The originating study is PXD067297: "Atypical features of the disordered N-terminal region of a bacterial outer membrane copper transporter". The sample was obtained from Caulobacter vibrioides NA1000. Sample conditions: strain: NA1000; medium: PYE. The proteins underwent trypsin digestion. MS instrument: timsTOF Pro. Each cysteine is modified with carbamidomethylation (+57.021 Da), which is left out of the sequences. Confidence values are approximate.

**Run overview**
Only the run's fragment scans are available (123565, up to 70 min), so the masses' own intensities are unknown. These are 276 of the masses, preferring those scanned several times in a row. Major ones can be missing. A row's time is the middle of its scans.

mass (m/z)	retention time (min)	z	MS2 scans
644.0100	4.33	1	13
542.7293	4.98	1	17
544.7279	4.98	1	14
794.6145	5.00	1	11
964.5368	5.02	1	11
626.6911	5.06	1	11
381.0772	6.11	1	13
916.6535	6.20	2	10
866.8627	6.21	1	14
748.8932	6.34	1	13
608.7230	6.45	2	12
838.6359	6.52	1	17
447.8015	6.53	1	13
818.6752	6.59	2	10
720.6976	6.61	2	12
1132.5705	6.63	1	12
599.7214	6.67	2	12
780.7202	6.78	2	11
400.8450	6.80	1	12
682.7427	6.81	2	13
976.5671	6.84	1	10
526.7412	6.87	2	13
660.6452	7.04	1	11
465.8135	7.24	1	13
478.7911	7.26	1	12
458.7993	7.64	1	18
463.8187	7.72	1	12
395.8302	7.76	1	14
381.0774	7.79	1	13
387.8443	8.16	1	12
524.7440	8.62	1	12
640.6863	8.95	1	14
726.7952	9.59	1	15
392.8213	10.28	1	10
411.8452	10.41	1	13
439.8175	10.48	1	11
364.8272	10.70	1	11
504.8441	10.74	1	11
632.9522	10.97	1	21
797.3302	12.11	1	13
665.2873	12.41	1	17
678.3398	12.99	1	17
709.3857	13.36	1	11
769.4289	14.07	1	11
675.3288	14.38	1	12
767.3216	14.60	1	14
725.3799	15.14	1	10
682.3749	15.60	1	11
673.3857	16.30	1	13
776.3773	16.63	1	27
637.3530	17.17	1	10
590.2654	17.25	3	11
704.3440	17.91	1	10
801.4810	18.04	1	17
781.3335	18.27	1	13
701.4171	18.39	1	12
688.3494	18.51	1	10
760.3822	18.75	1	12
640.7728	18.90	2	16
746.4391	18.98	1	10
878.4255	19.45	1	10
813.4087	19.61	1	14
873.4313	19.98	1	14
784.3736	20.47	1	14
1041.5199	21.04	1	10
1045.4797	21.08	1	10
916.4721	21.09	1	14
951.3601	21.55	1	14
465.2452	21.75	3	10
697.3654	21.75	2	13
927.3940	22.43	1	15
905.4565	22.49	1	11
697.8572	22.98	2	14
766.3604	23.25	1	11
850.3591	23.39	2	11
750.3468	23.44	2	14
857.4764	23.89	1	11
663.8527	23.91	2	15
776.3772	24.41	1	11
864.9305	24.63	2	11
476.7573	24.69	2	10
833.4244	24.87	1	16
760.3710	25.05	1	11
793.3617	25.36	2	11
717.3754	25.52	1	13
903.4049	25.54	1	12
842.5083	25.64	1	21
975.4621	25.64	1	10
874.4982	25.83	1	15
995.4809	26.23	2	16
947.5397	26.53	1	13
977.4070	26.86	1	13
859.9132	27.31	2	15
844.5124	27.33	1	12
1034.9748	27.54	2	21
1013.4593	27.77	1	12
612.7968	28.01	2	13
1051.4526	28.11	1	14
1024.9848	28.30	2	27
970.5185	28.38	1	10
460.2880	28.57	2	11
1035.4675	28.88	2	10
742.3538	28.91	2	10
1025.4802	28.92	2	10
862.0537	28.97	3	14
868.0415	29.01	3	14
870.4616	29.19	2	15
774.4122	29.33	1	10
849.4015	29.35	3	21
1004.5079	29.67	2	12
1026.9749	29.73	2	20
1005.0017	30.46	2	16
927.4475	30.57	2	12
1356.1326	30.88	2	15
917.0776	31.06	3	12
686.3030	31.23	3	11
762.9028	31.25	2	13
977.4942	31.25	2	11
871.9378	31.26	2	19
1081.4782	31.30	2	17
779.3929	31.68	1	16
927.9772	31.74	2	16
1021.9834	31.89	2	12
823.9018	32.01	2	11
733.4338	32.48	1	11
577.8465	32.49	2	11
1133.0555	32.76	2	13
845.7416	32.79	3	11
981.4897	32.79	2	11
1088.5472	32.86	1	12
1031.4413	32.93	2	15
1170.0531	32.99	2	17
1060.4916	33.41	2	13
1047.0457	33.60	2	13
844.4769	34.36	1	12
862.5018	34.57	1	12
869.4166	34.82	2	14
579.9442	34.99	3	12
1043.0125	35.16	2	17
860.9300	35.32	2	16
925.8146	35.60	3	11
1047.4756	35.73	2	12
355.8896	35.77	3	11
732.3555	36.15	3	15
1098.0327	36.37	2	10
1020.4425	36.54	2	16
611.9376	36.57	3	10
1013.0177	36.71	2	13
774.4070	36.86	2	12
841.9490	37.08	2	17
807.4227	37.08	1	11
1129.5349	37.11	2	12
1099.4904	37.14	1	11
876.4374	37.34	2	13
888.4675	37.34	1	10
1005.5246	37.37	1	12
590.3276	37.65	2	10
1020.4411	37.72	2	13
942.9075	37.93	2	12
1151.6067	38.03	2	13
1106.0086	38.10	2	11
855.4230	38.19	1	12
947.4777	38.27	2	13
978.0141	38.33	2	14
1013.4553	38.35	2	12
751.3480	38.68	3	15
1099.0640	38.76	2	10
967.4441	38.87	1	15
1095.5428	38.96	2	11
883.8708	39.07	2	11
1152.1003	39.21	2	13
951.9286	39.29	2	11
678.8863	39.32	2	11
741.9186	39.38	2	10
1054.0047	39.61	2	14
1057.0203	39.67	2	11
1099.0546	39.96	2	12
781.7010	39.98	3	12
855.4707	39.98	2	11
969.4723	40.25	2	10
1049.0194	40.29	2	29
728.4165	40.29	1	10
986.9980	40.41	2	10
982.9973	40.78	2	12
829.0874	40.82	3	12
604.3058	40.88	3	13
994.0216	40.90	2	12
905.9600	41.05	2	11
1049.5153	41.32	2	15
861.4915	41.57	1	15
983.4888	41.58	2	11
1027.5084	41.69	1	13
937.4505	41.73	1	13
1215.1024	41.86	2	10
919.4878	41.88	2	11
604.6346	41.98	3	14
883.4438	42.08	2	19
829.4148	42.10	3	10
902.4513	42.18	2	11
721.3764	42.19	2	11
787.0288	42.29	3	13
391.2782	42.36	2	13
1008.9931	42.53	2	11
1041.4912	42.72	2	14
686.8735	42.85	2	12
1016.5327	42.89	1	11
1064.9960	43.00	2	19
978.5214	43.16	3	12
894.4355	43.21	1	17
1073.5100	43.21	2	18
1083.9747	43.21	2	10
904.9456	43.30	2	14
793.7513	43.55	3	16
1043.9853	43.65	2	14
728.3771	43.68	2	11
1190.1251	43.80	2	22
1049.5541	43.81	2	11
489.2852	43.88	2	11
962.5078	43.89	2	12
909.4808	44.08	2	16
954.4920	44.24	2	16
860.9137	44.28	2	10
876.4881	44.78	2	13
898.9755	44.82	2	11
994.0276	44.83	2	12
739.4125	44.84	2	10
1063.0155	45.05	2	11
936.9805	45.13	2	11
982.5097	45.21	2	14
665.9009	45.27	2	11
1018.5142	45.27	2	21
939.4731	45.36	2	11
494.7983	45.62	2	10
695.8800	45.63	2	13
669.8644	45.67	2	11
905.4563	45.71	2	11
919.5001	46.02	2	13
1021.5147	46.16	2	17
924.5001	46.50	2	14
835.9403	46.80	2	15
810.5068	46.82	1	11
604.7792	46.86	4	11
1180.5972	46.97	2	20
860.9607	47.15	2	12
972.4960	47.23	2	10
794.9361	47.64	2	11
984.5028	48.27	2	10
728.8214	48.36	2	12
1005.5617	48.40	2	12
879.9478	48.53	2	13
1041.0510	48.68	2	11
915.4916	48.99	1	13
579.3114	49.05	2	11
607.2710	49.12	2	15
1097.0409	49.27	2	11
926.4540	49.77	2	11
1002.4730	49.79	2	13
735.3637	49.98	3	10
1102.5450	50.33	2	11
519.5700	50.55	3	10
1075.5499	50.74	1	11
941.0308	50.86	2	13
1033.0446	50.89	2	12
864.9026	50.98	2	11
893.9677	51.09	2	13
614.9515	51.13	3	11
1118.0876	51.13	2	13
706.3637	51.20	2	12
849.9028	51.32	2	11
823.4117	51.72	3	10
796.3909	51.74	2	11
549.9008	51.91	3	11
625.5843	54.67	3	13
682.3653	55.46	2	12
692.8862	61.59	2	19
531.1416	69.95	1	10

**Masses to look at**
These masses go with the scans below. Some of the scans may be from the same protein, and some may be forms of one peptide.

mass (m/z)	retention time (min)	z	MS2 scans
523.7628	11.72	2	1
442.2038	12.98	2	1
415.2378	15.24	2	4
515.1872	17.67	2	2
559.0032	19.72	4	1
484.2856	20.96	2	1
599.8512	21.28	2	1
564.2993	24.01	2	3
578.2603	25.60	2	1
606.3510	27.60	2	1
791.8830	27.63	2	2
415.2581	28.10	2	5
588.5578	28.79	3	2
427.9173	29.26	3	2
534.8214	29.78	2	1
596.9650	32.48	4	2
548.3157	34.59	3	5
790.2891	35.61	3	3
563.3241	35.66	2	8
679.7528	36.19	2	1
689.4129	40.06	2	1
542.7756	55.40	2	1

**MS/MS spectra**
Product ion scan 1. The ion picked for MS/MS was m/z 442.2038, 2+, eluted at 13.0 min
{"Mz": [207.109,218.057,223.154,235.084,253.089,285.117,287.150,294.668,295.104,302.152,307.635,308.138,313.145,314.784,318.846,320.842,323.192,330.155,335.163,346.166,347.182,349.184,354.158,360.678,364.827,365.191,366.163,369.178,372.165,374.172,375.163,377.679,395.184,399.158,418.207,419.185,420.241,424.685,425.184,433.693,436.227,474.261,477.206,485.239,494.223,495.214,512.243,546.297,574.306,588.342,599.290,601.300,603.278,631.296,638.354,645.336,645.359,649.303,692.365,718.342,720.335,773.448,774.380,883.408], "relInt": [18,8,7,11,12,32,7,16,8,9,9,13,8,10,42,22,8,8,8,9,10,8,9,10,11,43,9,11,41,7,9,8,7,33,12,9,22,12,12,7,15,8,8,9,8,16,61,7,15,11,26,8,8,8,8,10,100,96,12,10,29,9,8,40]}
Proposed peptide: no peptide assigned

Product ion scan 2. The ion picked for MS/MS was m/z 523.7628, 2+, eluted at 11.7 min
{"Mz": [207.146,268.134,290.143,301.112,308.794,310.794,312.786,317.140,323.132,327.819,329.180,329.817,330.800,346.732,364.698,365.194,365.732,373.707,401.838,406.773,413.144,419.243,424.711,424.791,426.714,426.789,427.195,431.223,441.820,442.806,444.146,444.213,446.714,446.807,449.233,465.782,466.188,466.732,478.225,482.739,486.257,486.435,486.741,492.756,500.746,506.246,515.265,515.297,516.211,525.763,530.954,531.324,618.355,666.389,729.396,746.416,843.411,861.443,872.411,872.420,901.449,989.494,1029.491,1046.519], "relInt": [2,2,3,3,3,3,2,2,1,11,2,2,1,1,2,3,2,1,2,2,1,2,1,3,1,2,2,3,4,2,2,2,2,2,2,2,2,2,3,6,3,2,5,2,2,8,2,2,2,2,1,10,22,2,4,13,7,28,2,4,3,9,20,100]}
Proposed peptide: GQDQSLKDR
Certainty: 99%
Not ruled out: none in contention
Protein: Multicopper oxidase PcoA (CCNA_01015, A0A0H3C598)
Fragment matches: y2+ 290.143 | b3+ 301.112 | int QSL 329.180 | y6-NH3++ 365.194 | y6++ 373.707 | y7++ 431.223 | y8-H2O++ 486.257 | y8-NH3++ 486.741 | b5+ 516.211 | y4+ 531.324 | y5+ 618.355 | y6-NH3+ 729.396 | y6+ 746.416 | y7+ 861.443 | b8+ 872.411 | y8+ 989.494 | p+ 1046.519

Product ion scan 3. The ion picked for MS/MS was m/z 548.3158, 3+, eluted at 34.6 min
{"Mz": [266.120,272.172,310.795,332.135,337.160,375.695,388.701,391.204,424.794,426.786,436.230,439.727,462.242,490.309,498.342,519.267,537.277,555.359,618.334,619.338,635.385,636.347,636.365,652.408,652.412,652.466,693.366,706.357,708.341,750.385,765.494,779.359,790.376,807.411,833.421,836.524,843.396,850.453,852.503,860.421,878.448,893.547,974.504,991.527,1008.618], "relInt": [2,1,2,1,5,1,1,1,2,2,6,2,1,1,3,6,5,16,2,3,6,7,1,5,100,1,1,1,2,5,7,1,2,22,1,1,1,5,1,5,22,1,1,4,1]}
Proposed peptide: AGHAVTVNGAIPGPLIR
Certainty: 99%
Not ruled out: none in contention
Protein: Multicopper oxidase PcoA (CCNA_01015, A0A0H3C598)
Fragment matches: b3+ 266.120 | b4+ 337.160 | b8++ 375.695 | b5+ 436.230 | b10++ 439.727 | y4+ 498.342 | b6-H2O+ 519.267 | b6+ 537.277 | y5+ 555.359 | b7-H2O+ 618.334 | y6-NH3+ 635.385 | b7+ 636.347 | y6+ 652.412 | b8+ 750.385 | y7+ 765.494 | b9-NH3+ 790.376 | b9+ 807.411 | y8+ 836.524 | a10+ 850.453 | b10-H2O+ 860.421 | b10+ 878.448 | y9+ 893.547 | b11-NH3+ 974.504 | b11+ 991.527

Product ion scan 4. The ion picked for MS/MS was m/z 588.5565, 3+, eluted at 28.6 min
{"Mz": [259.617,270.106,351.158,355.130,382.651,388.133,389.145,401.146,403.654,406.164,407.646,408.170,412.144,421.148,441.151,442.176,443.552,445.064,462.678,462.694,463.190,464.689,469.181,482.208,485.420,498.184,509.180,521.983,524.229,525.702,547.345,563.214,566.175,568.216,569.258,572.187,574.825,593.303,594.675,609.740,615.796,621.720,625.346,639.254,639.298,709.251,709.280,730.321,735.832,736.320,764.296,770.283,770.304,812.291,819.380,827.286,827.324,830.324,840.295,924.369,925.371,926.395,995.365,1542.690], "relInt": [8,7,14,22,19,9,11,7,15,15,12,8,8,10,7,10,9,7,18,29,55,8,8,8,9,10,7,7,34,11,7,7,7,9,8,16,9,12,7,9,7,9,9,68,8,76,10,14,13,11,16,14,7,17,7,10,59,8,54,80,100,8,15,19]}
Proposed peptide: MHHGMDMPGMDMSMR
Certainty: 99%
Not ruled out: none in contention
Protein: Multicopper oxidase PcoA (CCNA_01015, A0A0H3C598)
Fragment matches: b6++ 355.130 | int DMPG 401.146 | b3+ 406.164 | y8++ 462.694 | b4+ 463.190 | b8++ 469.181 | y4+ 524.229 | b10++ 563.214 | y5+ 639.254 | b6+ 709.251 | y6+ 770.304 | y7+ 827.324 | b7+ 840.295 | y8+ 924.369

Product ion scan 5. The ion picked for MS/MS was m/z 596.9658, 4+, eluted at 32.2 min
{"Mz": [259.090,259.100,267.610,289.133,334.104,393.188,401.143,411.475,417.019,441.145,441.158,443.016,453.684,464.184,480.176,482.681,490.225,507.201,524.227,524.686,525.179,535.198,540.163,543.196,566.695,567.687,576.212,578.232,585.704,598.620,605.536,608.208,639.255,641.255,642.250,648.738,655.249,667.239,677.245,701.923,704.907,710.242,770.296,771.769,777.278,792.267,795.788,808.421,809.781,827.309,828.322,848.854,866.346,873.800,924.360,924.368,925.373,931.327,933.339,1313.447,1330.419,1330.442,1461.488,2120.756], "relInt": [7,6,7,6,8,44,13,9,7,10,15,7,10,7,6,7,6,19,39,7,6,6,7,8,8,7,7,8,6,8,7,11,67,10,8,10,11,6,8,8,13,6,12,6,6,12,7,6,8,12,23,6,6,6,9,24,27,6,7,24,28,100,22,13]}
Proposed peptide: DMGM[Oxidation]GNMHHGMDMPGMDMSMR
Certainty: 30%
Not ruled out: DMGMGNM[Oxidation]HHGMDMPGMDMSMR, 25%; DM[Oxidation]GMGNMHHGMDMPGMDMSMR, 20%; DMGMGNMHHGM[Oxidation]DMPGMDMSMR, 15%
Protein: Multicopper oxidase PcoA (CCNA_01015, A0A0H3C598)
Fragment matches for the leading candidate: y2-NH3+ 289.133 | int DMS 334.104 | y3+ 393.188 | y8-H2O++ 453.684 | y4-NH3+ 507.201 | y4+ 524.227 | b11++ 608.208 | y5+ 639.255 | y6+ 770.296 | y7+ 827.309 | b16++ 873.800 | y8+ 924.368 | y8+ isotope 925.373 | b17++ 931.327 | b12+ 1330.442 | b13+ 1461.488 | y19-H2O+ 2120.756

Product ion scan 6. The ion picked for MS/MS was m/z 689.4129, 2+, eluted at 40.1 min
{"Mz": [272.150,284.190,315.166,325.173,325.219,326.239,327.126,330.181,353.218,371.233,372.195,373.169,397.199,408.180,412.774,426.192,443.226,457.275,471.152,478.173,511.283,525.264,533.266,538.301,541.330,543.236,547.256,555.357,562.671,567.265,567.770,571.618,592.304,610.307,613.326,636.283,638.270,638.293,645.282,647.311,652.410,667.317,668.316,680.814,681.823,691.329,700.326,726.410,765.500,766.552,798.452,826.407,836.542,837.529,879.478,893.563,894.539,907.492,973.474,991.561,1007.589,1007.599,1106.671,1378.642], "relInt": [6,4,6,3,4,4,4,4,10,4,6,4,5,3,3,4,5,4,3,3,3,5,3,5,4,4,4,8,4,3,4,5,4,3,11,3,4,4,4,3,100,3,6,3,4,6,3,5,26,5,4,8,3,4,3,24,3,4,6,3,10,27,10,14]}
Compared with scan 3, the neutral mass is about 265.11 Da lighter. Recurring here: scan 3's y5+, y6+, y7+, y8+ and y9+. Moved by the same mass: scan 3's b7+ to 371.233 (b4+ here), b10+ to 613.326 (b7+ here), b11+ to 726.410 (b8+ here).
Proposed peptide: AVTVNGAIPGPLIR
Certainty: 99%
Not ruled out: none in contention
Protein: Multicopper oxidase PcoA (CCNA_01015, A0A0H3C598)
Fragment matches: int TVN 315.166 | b4-H2O+ 353.218 | b4+ 371.233 | b6-NH3+ 525.264 | y5+ 555.357 | b7+ 613.326 | y6+ 652.410 | b8+ 726.410 | y7+ 765.500 | y8+ 836.542 | y9+ 893.563 | y10+ 1007.599 | y11+ 1106.671

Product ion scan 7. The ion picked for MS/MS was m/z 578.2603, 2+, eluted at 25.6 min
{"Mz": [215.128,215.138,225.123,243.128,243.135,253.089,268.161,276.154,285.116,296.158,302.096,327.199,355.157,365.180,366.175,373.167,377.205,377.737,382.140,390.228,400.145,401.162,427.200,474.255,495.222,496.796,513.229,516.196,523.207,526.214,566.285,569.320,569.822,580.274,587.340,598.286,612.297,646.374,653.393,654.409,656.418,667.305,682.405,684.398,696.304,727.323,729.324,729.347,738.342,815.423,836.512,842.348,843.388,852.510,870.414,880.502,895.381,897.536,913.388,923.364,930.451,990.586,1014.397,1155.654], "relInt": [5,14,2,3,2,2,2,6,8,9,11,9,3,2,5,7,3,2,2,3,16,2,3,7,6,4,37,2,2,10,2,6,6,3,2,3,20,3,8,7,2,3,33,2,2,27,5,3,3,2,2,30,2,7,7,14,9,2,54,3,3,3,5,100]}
Proposed peptide: EIADDVIDHE
Certainty: 99%
Not ruled out: none in contention
Protein: DNA-directed RNA polymerase subunit omega (rpoZ, B8H618)
Fragment matches: a2+ 215.138 | b2-H2O+ 225.123 | b2+ 243.135 | y2+ 285.116 | b3-H2O+ 296.158 | int ADD 302.096 | y6-H2O++ 355.157 | int IDH 366.175 | y3+ 400.145 | y4-H2O+ 495.222 | y4+ 513.229 | b5-H2O+ 526.214 | y5+ 612.297 | y6+ 727.323 | y7+ 842.348 | y8-H2O+ 895.381 | y8+ 913.388

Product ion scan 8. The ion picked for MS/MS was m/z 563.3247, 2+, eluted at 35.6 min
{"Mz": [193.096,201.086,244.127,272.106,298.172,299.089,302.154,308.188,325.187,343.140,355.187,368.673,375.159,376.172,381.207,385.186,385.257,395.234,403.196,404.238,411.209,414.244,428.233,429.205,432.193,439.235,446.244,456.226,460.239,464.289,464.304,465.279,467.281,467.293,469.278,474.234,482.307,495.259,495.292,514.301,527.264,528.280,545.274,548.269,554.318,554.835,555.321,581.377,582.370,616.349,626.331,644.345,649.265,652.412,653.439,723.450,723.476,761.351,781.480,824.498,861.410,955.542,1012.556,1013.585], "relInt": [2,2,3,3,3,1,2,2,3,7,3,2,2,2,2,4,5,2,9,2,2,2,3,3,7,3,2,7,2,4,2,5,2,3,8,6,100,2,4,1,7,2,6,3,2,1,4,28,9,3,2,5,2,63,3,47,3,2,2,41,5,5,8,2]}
Proposed peptide: LGMTAAVPPLR
Certainty: 99%
Not ruled out: none in contention
Protein: Multicopper oxidase PcoA (CCNA_01015, A0A0H3C598)
Fragment matches: int TAA 244.127 | b3+ 302.154 | b4-H2O+ 385.186 | y3+ 385.257 | b4+ 403.196 | y8-NH3++ 404.238 | a5+ 446.244 | b5-H2O+ 456.226 | y4-NH3+ 465.279 | b5+ 474.234 | y4+ 482.307 | b6-H2O+ 527.264 | b6+ 545.274 | p-H2O++ 554.318 | y5+ 581.377 | a7+ 616.349 | b7-H2O+ 626.331 | b7+ 644.345 | y6+ 652.412 | y7+ 723.450 | y8+ 824.498 | y9+ 955.542 | y10+ 1012.556

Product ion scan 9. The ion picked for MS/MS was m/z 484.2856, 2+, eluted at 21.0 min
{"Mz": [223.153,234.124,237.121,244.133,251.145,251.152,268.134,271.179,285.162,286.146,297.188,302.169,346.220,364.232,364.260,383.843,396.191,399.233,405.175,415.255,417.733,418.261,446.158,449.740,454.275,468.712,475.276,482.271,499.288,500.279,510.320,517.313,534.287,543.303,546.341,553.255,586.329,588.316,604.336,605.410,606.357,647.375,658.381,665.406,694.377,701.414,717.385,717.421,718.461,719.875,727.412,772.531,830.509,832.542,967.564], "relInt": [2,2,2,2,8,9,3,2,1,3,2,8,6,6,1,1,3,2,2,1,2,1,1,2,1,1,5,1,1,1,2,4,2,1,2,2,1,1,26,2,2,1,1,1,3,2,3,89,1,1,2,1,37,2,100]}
Proposed peptide: HLISTLQR
Certainty: 99%
Not ruled out: none in contention
Protein: DNA-directed RNA polymerase subunit omega (rpoZ, B8H618)
Fragment matches: a2+ 223.153 | b2+ 251.152 | y2-NH3+ 286.146 | int IST 302.169 | b3-H2O+ 346.220 | b3+ 364.232 | y3-NH3+ 399.233 | int LIST 415.255 | p-H2O++ 475.276 | y4-NH3+ 500.279 | y4+ 517.313 | y5-H2O+ 586.329 | y5+ 604.336 | b6-H2O+ 647.375 | b6+ 665.406 | y6+ 717.421 | y7+ 830.509 | p+ 967.564

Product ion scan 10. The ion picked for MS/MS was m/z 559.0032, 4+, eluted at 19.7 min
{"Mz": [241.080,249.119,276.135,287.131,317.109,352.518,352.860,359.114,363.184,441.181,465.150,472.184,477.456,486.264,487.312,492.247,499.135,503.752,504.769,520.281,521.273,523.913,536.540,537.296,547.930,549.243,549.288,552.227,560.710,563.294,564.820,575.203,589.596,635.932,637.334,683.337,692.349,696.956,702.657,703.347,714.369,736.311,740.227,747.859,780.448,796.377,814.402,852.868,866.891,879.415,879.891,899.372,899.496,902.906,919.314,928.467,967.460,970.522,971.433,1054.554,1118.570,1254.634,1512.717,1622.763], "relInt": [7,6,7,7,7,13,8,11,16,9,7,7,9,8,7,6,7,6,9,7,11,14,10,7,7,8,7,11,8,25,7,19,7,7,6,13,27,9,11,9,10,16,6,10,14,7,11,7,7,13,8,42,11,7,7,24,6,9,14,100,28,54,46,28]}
Proposed peptide: GAFSDDQEEEAPSRPAGPHVH
Certainty: 90%
Not ruled out: none in contention
Protein: Uncharacterized protein (CCNA_02774, A0A0H3C9Y6)
Fragment matches: b3+ 276.135 | y11++ 563.294 | b6-H2O+ 575.203 | y13-H2O++ 683.337 | y13++ 692.349 | y7+ 714.369 | y14-H2O++ 747.859 | y10+ 1054.554 | y12+ 1254.634 | y14+ 1512.717 | y15-H2O+ 1622.763

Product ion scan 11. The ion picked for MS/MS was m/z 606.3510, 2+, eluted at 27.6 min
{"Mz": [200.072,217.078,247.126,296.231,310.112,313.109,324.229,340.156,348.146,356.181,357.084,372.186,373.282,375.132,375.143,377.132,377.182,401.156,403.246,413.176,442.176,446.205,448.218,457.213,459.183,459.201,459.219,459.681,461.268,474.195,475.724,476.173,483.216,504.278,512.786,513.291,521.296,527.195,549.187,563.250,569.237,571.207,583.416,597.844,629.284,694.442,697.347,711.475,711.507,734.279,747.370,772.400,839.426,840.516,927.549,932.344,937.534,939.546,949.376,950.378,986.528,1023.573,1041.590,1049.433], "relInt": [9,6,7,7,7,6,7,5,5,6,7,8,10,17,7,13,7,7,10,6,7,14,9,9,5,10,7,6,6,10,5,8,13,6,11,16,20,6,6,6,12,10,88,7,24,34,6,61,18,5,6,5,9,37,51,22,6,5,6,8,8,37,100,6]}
Proposed peptide: AVNSEQPIIIK
Certainty: 99%
Not ruled out: none in contention
Protein: Chemotaxis motB protein (CCNA_01644, A0A0H3C8L1)
Fragment matches: int PII 324.229 | b4+ 372.186 | y3+ 373.282 | int NSEQ 459.183 | b5-H2O+ 483.216 | y9-NH3++ 512.786 | y9++ 521.296 | y5+ 583.416 | p-NH3++ 597.844 | b6+ 629.284 | y6-NH3+ 694.442 | y6+ 711.475 | b8+ 839.426 | y7+ 840.516 | y8+ 927.549 | y9-H2O+ 1023.573 | y9+ 1041.590

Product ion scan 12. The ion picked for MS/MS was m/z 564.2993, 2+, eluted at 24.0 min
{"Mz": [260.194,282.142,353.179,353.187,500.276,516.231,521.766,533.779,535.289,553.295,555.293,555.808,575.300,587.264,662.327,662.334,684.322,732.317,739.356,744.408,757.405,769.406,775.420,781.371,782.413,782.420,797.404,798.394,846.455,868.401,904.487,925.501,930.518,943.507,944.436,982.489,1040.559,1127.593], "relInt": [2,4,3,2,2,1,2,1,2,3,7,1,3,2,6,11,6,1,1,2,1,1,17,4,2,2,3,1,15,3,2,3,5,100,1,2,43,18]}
Proposed peptide: SPPALSGEEIK
Certainty: 99%
Not ruled out: none in contention
Protein: Multicopper oxidase PcoA (CCNA_01015, A0A0H3C598)
Fragment matches: y2+ 260.194 | b3+ 282.142 | b4+ 353.179 | y4-H2O+ 500.276 | b6-H2O+ 535.289 | b6+ 553.295 | p-H2O++ 555.293 | y5+ 575.300 | y6+ 662.334 | b8+ 739.356 | y7-H2O+ 757.405 | y7+ 775.420 | y8+ 846.455 | b9+ 868.401 | y9-H2O+ 925.501 | y9+ 943.507 | y10+ 1040.559 | p+ 1127.593

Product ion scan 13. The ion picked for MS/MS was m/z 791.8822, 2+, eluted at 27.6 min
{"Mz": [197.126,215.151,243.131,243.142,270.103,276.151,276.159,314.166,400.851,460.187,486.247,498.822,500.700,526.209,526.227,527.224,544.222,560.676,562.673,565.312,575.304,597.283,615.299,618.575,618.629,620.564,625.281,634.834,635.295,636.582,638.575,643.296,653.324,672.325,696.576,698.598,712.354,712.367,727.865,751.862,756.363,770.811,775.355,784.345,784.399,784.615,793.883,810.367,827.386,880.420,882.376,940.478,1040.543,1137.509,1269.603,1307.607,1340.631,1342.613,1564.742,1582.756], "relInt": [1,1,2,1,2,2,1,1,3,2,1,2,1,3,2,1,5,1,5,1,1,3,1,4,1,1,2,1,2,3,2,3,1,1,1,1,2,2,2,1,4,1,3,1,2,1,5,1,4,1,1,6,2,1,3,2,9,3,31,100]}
Compared with scan 7, this peptide measures about 427.24 Da heavier. Shared peaks include scan 7's b2+. Shifted by that mass: that scan's y2+ to 712.367 (y6+ here), y3+ to 827.386 (y7+ here), y4+ to 940.478 (y8+ here), y7+ to 1269.603 (y11+ here), y8+ to 1340.631 (y12+ here).
Proposed peptide: EIADDVIDHEGLKE
Certainty: 99%
Not ruled out: none in contention
Protein: DNA-directed RNA polymerase subunit omega (rpoZ, B8H618)
Fragment matches: b2+ 243.131 | y2+ 276.159 | b3+ 314.166 | b5-H2O+ 526.209 | b5+ 544.222 | y5+ 575.304 | a6+ 615.299 | b6-H2O+ 625.281 | y11++ 635.295 | b6+ 643.296 | y6+ 712.367 | b7+ 756.363 | y7-NH3+ 810.367 | y7+ 827.386 | y8+ 940.478 | b10+ 1137.509 | y11+ 1269.603 | b12+ 1307.607 | y12+ 1340.631 | p+ 1582.756

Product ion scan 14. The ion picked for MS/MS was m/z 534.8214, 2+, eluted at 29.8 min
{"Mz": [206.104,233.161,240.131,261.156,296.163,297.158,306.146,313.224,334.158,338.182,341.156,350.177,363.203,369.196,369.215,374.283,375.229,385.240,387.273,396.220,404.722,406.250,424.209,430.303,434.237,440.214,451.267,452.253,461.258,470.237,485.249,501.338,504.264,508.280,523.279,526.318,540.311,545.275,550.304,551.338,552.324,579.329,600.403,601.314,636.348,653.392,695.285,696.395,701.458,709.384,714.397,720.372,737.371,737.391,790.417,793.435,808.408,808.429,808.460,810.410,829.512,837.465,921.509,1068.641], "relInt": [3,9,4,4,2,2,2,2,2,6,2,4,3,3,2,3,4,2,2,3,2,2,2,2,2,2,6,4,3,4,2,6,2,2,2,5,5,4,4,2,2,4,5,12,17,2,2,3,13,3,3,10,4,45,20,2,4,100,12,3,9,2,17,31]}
Proposed peptide: [Gln->pyro-Glu]-QKQTVAGLLK
Certainty: 90%
Not ruled out: none in contention
Protein: Multicopper oxidase PcoA (CCNA_01015, A0A0H3C598)
Fragment matches: b2+ 240.131 | b3-H2O+ 350.177 | b8-H2O++ 396.220 | y8-H2O++ 406.250 | y4+ 430.303 | y5+ 501.338 | p-NH3++ 526.318 | b5-H2O+ 550.304 | y6+ 600.403 | y7+ 701.458 | y8+ 829.512 | p+ 1068.641
Probably mixed in: FLATGQLYR, charge 2, m/z 534.79; its peaks: b2+ 261.156 | y2+ 338.182 | y3+ 451.267 | y5+ 636.348 | y6+ 737.391 | y7+ 808.429 | y8+ 921.509

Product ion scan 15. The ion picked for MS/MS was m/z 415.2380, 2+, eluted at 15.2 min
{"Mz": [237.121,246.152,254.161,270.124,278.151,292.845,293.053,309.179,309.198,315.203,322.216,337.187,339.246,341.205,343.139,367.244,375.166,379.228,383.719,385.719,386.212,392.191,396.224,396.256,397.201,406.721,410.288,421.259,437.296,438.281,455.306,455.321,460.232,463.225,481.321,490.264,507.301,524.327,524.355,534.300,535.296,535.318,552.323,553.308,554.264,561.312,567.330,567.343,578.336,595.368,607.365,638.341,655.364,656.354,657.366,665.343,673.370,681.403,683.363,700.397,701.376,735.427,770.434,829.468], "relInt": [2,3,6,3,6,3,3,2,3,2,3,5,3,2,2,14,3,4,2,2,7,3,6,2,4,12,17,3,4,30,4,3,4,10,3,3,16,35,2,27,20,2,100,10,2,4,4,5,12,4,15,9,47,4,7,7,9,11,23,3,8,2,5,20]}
Proposed peptide: RPLANMK
Certainty: 99%
Not ruled out: none in contention
Protein: Multicopper oxidase PcoA (CCNA_01015, A0A0H3C598)
Fragment matches: b2+ 254.161 | y2+ 278.151 | y6++ 337.187 | a3+ 339.246 | b3+ 367.244 | y3-NH3+ 375.166 | y3+ 392.191 | int PLAN 396.224 | p-NH3++ 406.721 | a4+ 410.288 | b4-NH3+ 421.259 | b4+ 438.281 | y4+ 463.225 | a5+ 524.327 | b5-NH3+ 535.296 | b5+ 552.323 | a6+ 655.364 | b6-H2O+ 665.343 | y6+ 673.370 | b6+ 683.363 | p+ 829.468

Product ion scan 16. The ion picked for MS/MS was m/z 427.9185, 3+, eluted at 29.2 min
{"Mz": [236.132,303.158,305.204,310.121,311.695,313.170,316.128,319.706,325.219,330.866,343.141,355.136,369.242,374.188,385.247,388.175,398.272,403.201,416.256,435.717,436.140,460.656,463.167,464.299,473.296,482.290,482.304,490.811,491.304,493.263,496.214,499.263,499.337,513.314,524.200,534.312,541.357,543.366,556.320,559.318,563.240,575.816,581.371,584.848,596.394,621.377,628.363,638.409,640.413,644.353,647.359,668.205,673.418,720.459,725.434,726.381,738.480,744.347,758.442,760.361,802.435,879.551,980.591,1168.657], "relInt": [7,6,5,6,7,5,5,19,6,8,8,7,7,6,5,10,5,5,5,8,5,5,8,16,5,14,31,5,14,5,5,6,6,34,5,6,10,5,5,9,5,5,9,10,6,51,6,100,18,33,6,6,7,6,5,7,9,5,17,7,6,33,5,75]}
Against scan 8, this peptide measures about 156.10 Da heavier. Recurring here: that scan's b4+ and b7+. Shifted by that mass: scan 8's y3+ to 541.357 (y4+ here), y4+ to 638.409 (y5+ here), y7+ to 879.551 (y8+ here), y8+ to 980.591 (y9+ here), y10+ to 1168.657 (y11+ here).
Proposed peptide: LGMTAAVPPLRR
Certainty: 99%
Not ruled out: none in contention
Protein: Multicopper oxidase PcoA (CCNA_01015, A0A0H3C598)
Fragment matches: y5++ 319.706 | y6++ 369.242 | b4+ 403.201 | int PPLR 464.299 | y9-NH3++ 482.290 | y9++ 490.811 | y4+ 541.357 | y10++ 556.320 | y5-NH3+ 621.377 | y5+ 638.409 | b7+ 644.353 | y6-NH3+ 720.459 | y8+ 879.551 | y9+ 980.591 | y11+ 1168.657

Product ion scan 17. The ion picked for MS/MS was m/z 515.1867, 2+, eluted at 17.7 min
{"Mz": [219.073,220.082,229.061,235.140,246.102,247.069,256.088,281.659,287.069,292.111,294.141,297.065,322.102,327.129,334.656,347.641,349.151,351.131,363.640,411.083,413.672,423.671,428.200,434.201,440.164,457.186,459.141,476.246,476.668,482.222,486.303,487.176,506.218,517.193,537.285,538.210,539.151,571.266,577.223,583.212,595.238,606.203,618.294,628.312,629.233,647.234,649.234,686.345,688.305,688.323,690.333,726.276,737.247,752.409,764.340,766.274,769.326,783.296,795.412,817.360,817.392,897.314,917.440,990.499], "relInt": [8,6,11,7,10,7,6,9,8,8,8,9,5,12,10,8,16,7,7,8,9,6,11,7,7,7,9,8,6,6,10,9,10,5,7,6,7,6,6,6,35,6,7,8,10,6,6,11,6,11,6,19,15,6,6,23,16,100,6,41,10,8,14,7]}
Proposed peptide: DMGMGNMHH
Certainty: 99%
Not ruled out: none in contention
Protein: Multicopper oxidase PcoA (CCNA_01015, A0A0H3C598)
Fragment matches: b2-H2O+ 229.061 | b2+ 247.069 | y6++ 363.640 | y4+ 538.210 | y5+ 595.238 | b6+ 606.203 | y6+ 726.276 | b7+ 737.247 | y7-NH3+ 766.274 | y7+ 783.296 | y8-NH3+ 897.314

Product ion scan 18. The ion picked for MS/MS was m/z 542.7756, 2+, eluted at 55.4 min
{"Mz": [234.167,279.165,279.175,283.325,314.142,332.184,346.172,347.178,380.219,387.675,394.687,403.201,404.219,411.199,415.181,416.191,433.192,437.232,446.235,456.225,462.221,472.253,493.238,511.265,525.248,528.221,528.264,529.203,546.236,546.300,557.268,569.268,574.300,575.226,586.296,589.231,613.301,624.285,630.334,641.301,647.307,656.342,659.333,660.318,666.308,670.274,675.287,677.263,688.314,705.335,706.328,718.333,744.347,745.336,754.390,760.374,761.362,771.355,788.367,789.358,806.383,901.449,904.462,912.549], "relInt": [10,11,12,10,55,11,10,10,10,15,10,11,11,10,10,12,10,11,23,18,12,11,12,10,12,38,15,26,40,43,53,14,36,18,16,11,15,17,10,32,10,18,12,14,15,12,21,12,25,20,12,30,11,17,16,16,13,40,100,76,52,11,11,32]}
Proposed peptide: FINAGAMTIF
Certainty: 45%
Not ruled out: none in contention
Protein: Multicopper oxidase PcoA (CCNA_01015, A0A0H3C598), if the peptide is right
Fragment matches: y2+ 279.175 | y3+ 380.219 | b4+ 446.235 | y4+ 511.265 | a6+ 546.300 | b6-NH3+ 557.268 | b6+ 574.300 | b7-NH3+ 688.314 | b7+ 705.335 | b8-H2O+ 788.367 | b8-NH3+ 789.358 | b8+ 806.383 | b9-H2O+ 901.449

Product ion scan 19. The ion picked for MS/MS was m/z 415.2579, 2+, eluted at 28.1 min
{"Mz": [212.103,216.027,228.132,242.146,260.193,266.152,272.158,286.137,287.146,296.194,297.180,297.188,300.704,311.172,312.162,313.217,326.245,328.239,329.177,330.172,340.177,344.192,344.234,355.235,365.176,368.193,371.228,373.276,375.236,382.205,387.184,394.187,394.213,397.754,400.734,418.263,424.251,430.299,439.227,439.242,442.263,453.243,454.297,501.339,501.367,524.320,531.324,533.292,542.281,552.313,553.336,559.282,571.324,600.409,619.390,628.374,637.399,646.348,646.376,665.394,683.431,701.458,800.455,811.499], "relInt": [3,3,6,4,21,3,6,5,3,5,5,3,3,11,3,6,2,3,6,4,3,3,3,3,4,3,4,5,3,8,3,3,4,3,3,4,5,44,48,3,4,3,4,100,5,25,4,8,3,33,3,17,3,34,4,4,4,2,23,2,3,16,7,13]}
Compared with scan 14, the neutral mass is about 239.13 Da lighter. Shared peaks include scan 14's y4+, y5+, y6+ and y7+.
Proposed peptide: QTVAGLLK
Certainty: 99%
Not ruled out: none in contention
Protein: Multicopper oxidase PcoA (CCNA_01015, A0A0H3C598)
Fragment matches: b2-H2O+ 212.103 | int VAG 228.132 | int AGL 242.146 | y2+ 260.193 | int TVA 272.158 | y6++ 300.704 | b3-H2O+ 311.172 | b3+ 329.177 | y3+ 373.276 | b4-H2O+ 382.205 | y4+ 430.299 | b5-H2O+ 439.227 | y5+ 501.339 | b6-H2O+ 552.313 | y6+ 600.409 | b7-H2O+ 665.394 | y7-H2O+ 683.431 | y7+ 701.458

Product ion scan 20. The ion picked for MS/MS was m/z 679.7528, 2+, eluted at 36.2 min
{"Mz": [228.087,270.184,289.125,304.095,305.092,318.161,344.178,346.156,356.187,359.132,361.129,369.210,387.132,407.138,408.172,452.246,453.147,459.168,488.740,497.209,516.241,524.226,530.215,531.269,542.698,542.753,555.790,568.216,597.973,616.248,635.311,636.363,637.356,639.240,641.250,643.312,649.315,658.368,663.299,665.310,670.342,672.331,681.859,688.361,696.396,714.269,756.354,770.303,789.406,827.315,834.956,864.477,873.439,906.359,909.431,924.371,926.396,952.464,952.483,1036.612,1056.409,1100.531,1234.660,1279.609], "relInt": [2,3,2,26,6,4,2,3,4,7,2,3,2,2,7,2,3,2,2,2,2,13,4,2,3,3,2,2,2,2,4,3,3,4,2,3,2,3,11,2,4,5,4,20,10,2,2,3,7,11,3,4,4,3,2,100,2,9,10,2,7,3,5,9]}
Relative to scan 4, this peptide measures about 405.16 Da lighter. Shared peaks include that scan's y4+, y6+, y7+ and y8+. Shifted by that mass: scan 4's b6+ to 304.095 (b3+ here).
Proposed peptide: GMDMPGMDMSMR
Certainty: 90%
Not ruled out: none in contention
Protein: Multicopper oxidase PcoA (CCNA_01015, A0A0H3C598)
Fragment matches: b3+ 304.095 | y4+ 524.226 | y6+ 770.303 | y7+ 827.315 | y8-H2O+ 906.359 | y8+ 924.371

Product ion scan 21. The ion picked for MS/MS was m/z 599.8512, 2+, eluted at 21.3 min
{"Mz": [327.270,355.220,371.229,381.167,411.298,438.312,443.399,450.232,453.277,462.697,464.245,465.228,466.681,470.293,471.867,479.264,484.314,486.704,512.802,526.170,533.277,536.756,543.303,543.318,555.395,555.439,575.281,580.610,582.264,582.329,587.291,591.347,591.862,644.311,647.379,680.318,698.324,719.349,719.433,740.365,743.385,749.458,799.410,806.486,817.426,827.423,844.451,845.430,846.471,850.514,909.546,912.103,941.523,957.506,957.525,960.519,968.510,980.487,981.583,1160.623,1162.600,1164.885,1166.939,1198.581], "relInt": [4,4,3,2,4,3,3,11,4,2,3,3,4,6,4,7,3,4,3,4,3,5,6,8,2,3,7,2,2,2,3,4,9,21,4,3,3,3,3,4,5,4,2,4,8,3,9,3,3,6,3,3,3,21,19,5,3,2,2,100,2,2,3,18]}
Proposed peptide: IKLTVGHTMAK
Certainty: 99%
Not ruled out: none in contention
Protein: Multicopper oxidase PcoA (CCNA_01015, A0A0H3C598)
Fragment matches: a3+ 327.270 | int LTVG 371.229 | b4-H2O+ 438.312 | y4+ 450.232 | y9++ 479.264 | y10++ 543.318 | b5+ 555.395 | y5+ 587.291 | p-NH3++ 591.347 | y6+ 644.311 | y7+ 743.385 | b7+ 749.458 | y8-NH3+ 827.423 | y8+ 844.451 | b8+ 850.514 | y9+ 957.525

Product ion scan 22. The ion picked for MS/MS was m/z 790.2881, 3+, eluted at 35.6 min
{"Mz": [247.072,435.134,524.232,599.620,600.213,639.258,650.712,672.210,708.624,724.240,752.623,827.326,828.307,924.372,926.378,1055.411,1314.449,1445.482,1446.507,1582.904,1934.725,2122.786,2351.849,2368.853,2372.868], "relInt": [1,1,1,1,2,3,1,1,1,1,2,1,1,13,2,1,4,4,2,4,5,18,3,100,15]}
Relative to scan 4, the neutral mass is about 605.19 Da heavier. The peaks in common include scan 4's y4+, y5+, y7+ and y8+. Shifted by that mass: that scan's b6+ to 1314.449 (b12+ here), b7+ to 1445.482 (b13+ here).
Proposed peptide: DMGMGNMHHGMDMPGMDMSMR
Certainty: 90%
Not ruled out: none in contention
Protein: Multicopper oxidase PcoA (CCNA_01015, A0A0H3C598)
Fragment matches: b2+ 247.072 | b4+ 435.134 | y4+ 524.232 | b11++ 600.213 | y5+ 639.258 | y7+ 827.326 | y8+ 924.372 | y9+ 1055.411 | b12+ 1314.449 | b13+ 1445.482 | y17+ 1934.725 | y19+ 2122.786 | p+ 2368.853

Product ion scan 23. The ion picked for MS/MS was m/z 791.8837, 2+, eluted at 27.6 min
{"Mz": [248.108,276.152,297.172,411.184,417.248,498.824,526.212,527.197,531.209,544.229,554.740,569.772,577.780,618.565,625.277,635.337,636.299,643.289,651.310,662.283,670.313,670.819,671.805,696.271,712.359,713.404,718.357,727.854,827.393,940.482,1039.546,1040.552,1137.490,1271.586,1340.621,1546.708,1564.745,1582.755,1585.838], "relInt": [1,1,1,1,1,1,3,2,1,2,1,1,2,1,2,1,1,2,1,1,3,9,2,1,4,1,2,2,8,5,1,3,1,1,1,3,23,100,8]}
The same precursor as scan 13 and at about the same time. The peaks in common include scan 13's b5+, b6+, b10+, y2+, y6+, y7+, y8+ and y12+.
Proposed peptide: EIADDVIDHEGLKE
Certainty: 99%
Not ruled out: none in contention
Protein: DNA-directed RNA polymerase subunit omega (rpoZ, B8H618)
Fragment matches: y2+ 276.152 | b4-H2O+ 411.184 | b5-H2O+ 526.212 | b5+ 544.229 | y10++ 577.780 | b6-H2O+ 625.277 | b6+ 643.289 | y12++ 670.819 | y6+ 712.359 | b13++ 718.357 | y7+ 827.393 | y8+ 940.482 | y9+ 1039.546 | b10+ 1137.490 | y12+ 1340.621 | p+ 1582.755

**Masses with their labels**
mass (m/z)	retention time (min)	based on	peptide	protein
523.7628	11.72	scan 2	GQDQSLKDR	Multicopper oxidase PcoA (A0A0H3C598)
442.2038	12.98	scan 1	unknown	-
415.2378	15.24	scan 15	RPLANMK	Multicopper oxidase PcoA (A0A0H3C598)
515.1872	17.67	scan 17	DMGMGNMHH	Multicopper oxidase PcoA (A0A0H3C598)
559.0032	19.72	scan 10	GAFSDDQEEEAPSRPAGPHVH	Uncharacterized protein (A0A0H3C9Y6)
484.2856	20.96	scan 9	HLISTLQR	rpoZ
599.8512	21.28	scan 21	IKLTVGHTMAK	Multicopper oxidase PcoA (A0A0H3C598)
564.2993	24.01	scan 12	SPPALSGEEIK	Multicopper oxidase PcoA (A0A0H3C598)
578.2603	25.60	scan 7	EIADDVIDHE	rpoZ
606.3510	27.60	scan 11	AVNSEQPIIIK	Chemotaxis motB protein (A0A0H3C8L1)
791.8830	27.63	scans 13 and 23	EIADDVIDHEGLKE	rpoZ
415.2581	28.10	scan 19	QTVAGLLK	Multicopper oxidase PcoA (A0A0H3C598)
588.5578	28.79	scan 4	MHHGMDMPGMDMSMR	Multicopper oxidase PcoA (A0A0H3C598)
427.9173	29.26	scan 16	LGMTAAVPPLRR	Multicopper oxidase PcoA (A0A0H3C598)
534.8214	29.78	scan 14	[Gln->pyro-Glu]-QKQTVAGLLK	Multicopper oxidase PcoA (A0A0H3C598)
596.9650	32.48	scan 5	DMGM[Oxidation]GNMHHGMDMPGMDMSMR (site uncertain)	Multicopper oxidase PcoA (A0A0H3C598)
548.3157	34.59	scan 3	AGHAVTVNGAIPGPLIR	Multicopper oxidase PcoA (A0A0H3C598)
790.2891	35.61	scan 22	DMGMGNMHHGMDMPGMDMSMR	Multicopper oxidase PcoA (A0A0H3C598)
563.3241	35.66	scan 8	LGMTAAVPPLR	Multicopper oxidase PcoA (A0A0H3C598)
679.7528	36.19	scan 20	GMDMPGMDMSMR	Multicopper oxidase PcoA (A0A0H3C598)
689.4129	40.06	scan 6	AVTVNGAIPGPLIR	Multicopper oxidase PcoA (A0A0H3C598)
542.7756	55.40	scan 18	FINAGAMTIF (only a guess)	Multicopper oxidase PcoA (A0A0H3C598), if the peptide is right

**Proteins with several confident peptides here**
- Scans 2, 3, 4, 5, 6, 8, 12, 14, 15, 16, 17, 19, 20, 21 and 22: 14 peptides of Multicopper oxidase PcoA (CCNA_01015, A0A0H3C598). These scans cover residues 35-54, 59-75, 199-217 and 342-381 of its 561 residues. Scan 18 may belong here too.
- Scans 7, 9, 13 and 23: 3 peptides of DNA-directed RNA polymerase subunit omega (rpoZ, B8H618). These scans cover residues 52-73 of its 119 residues.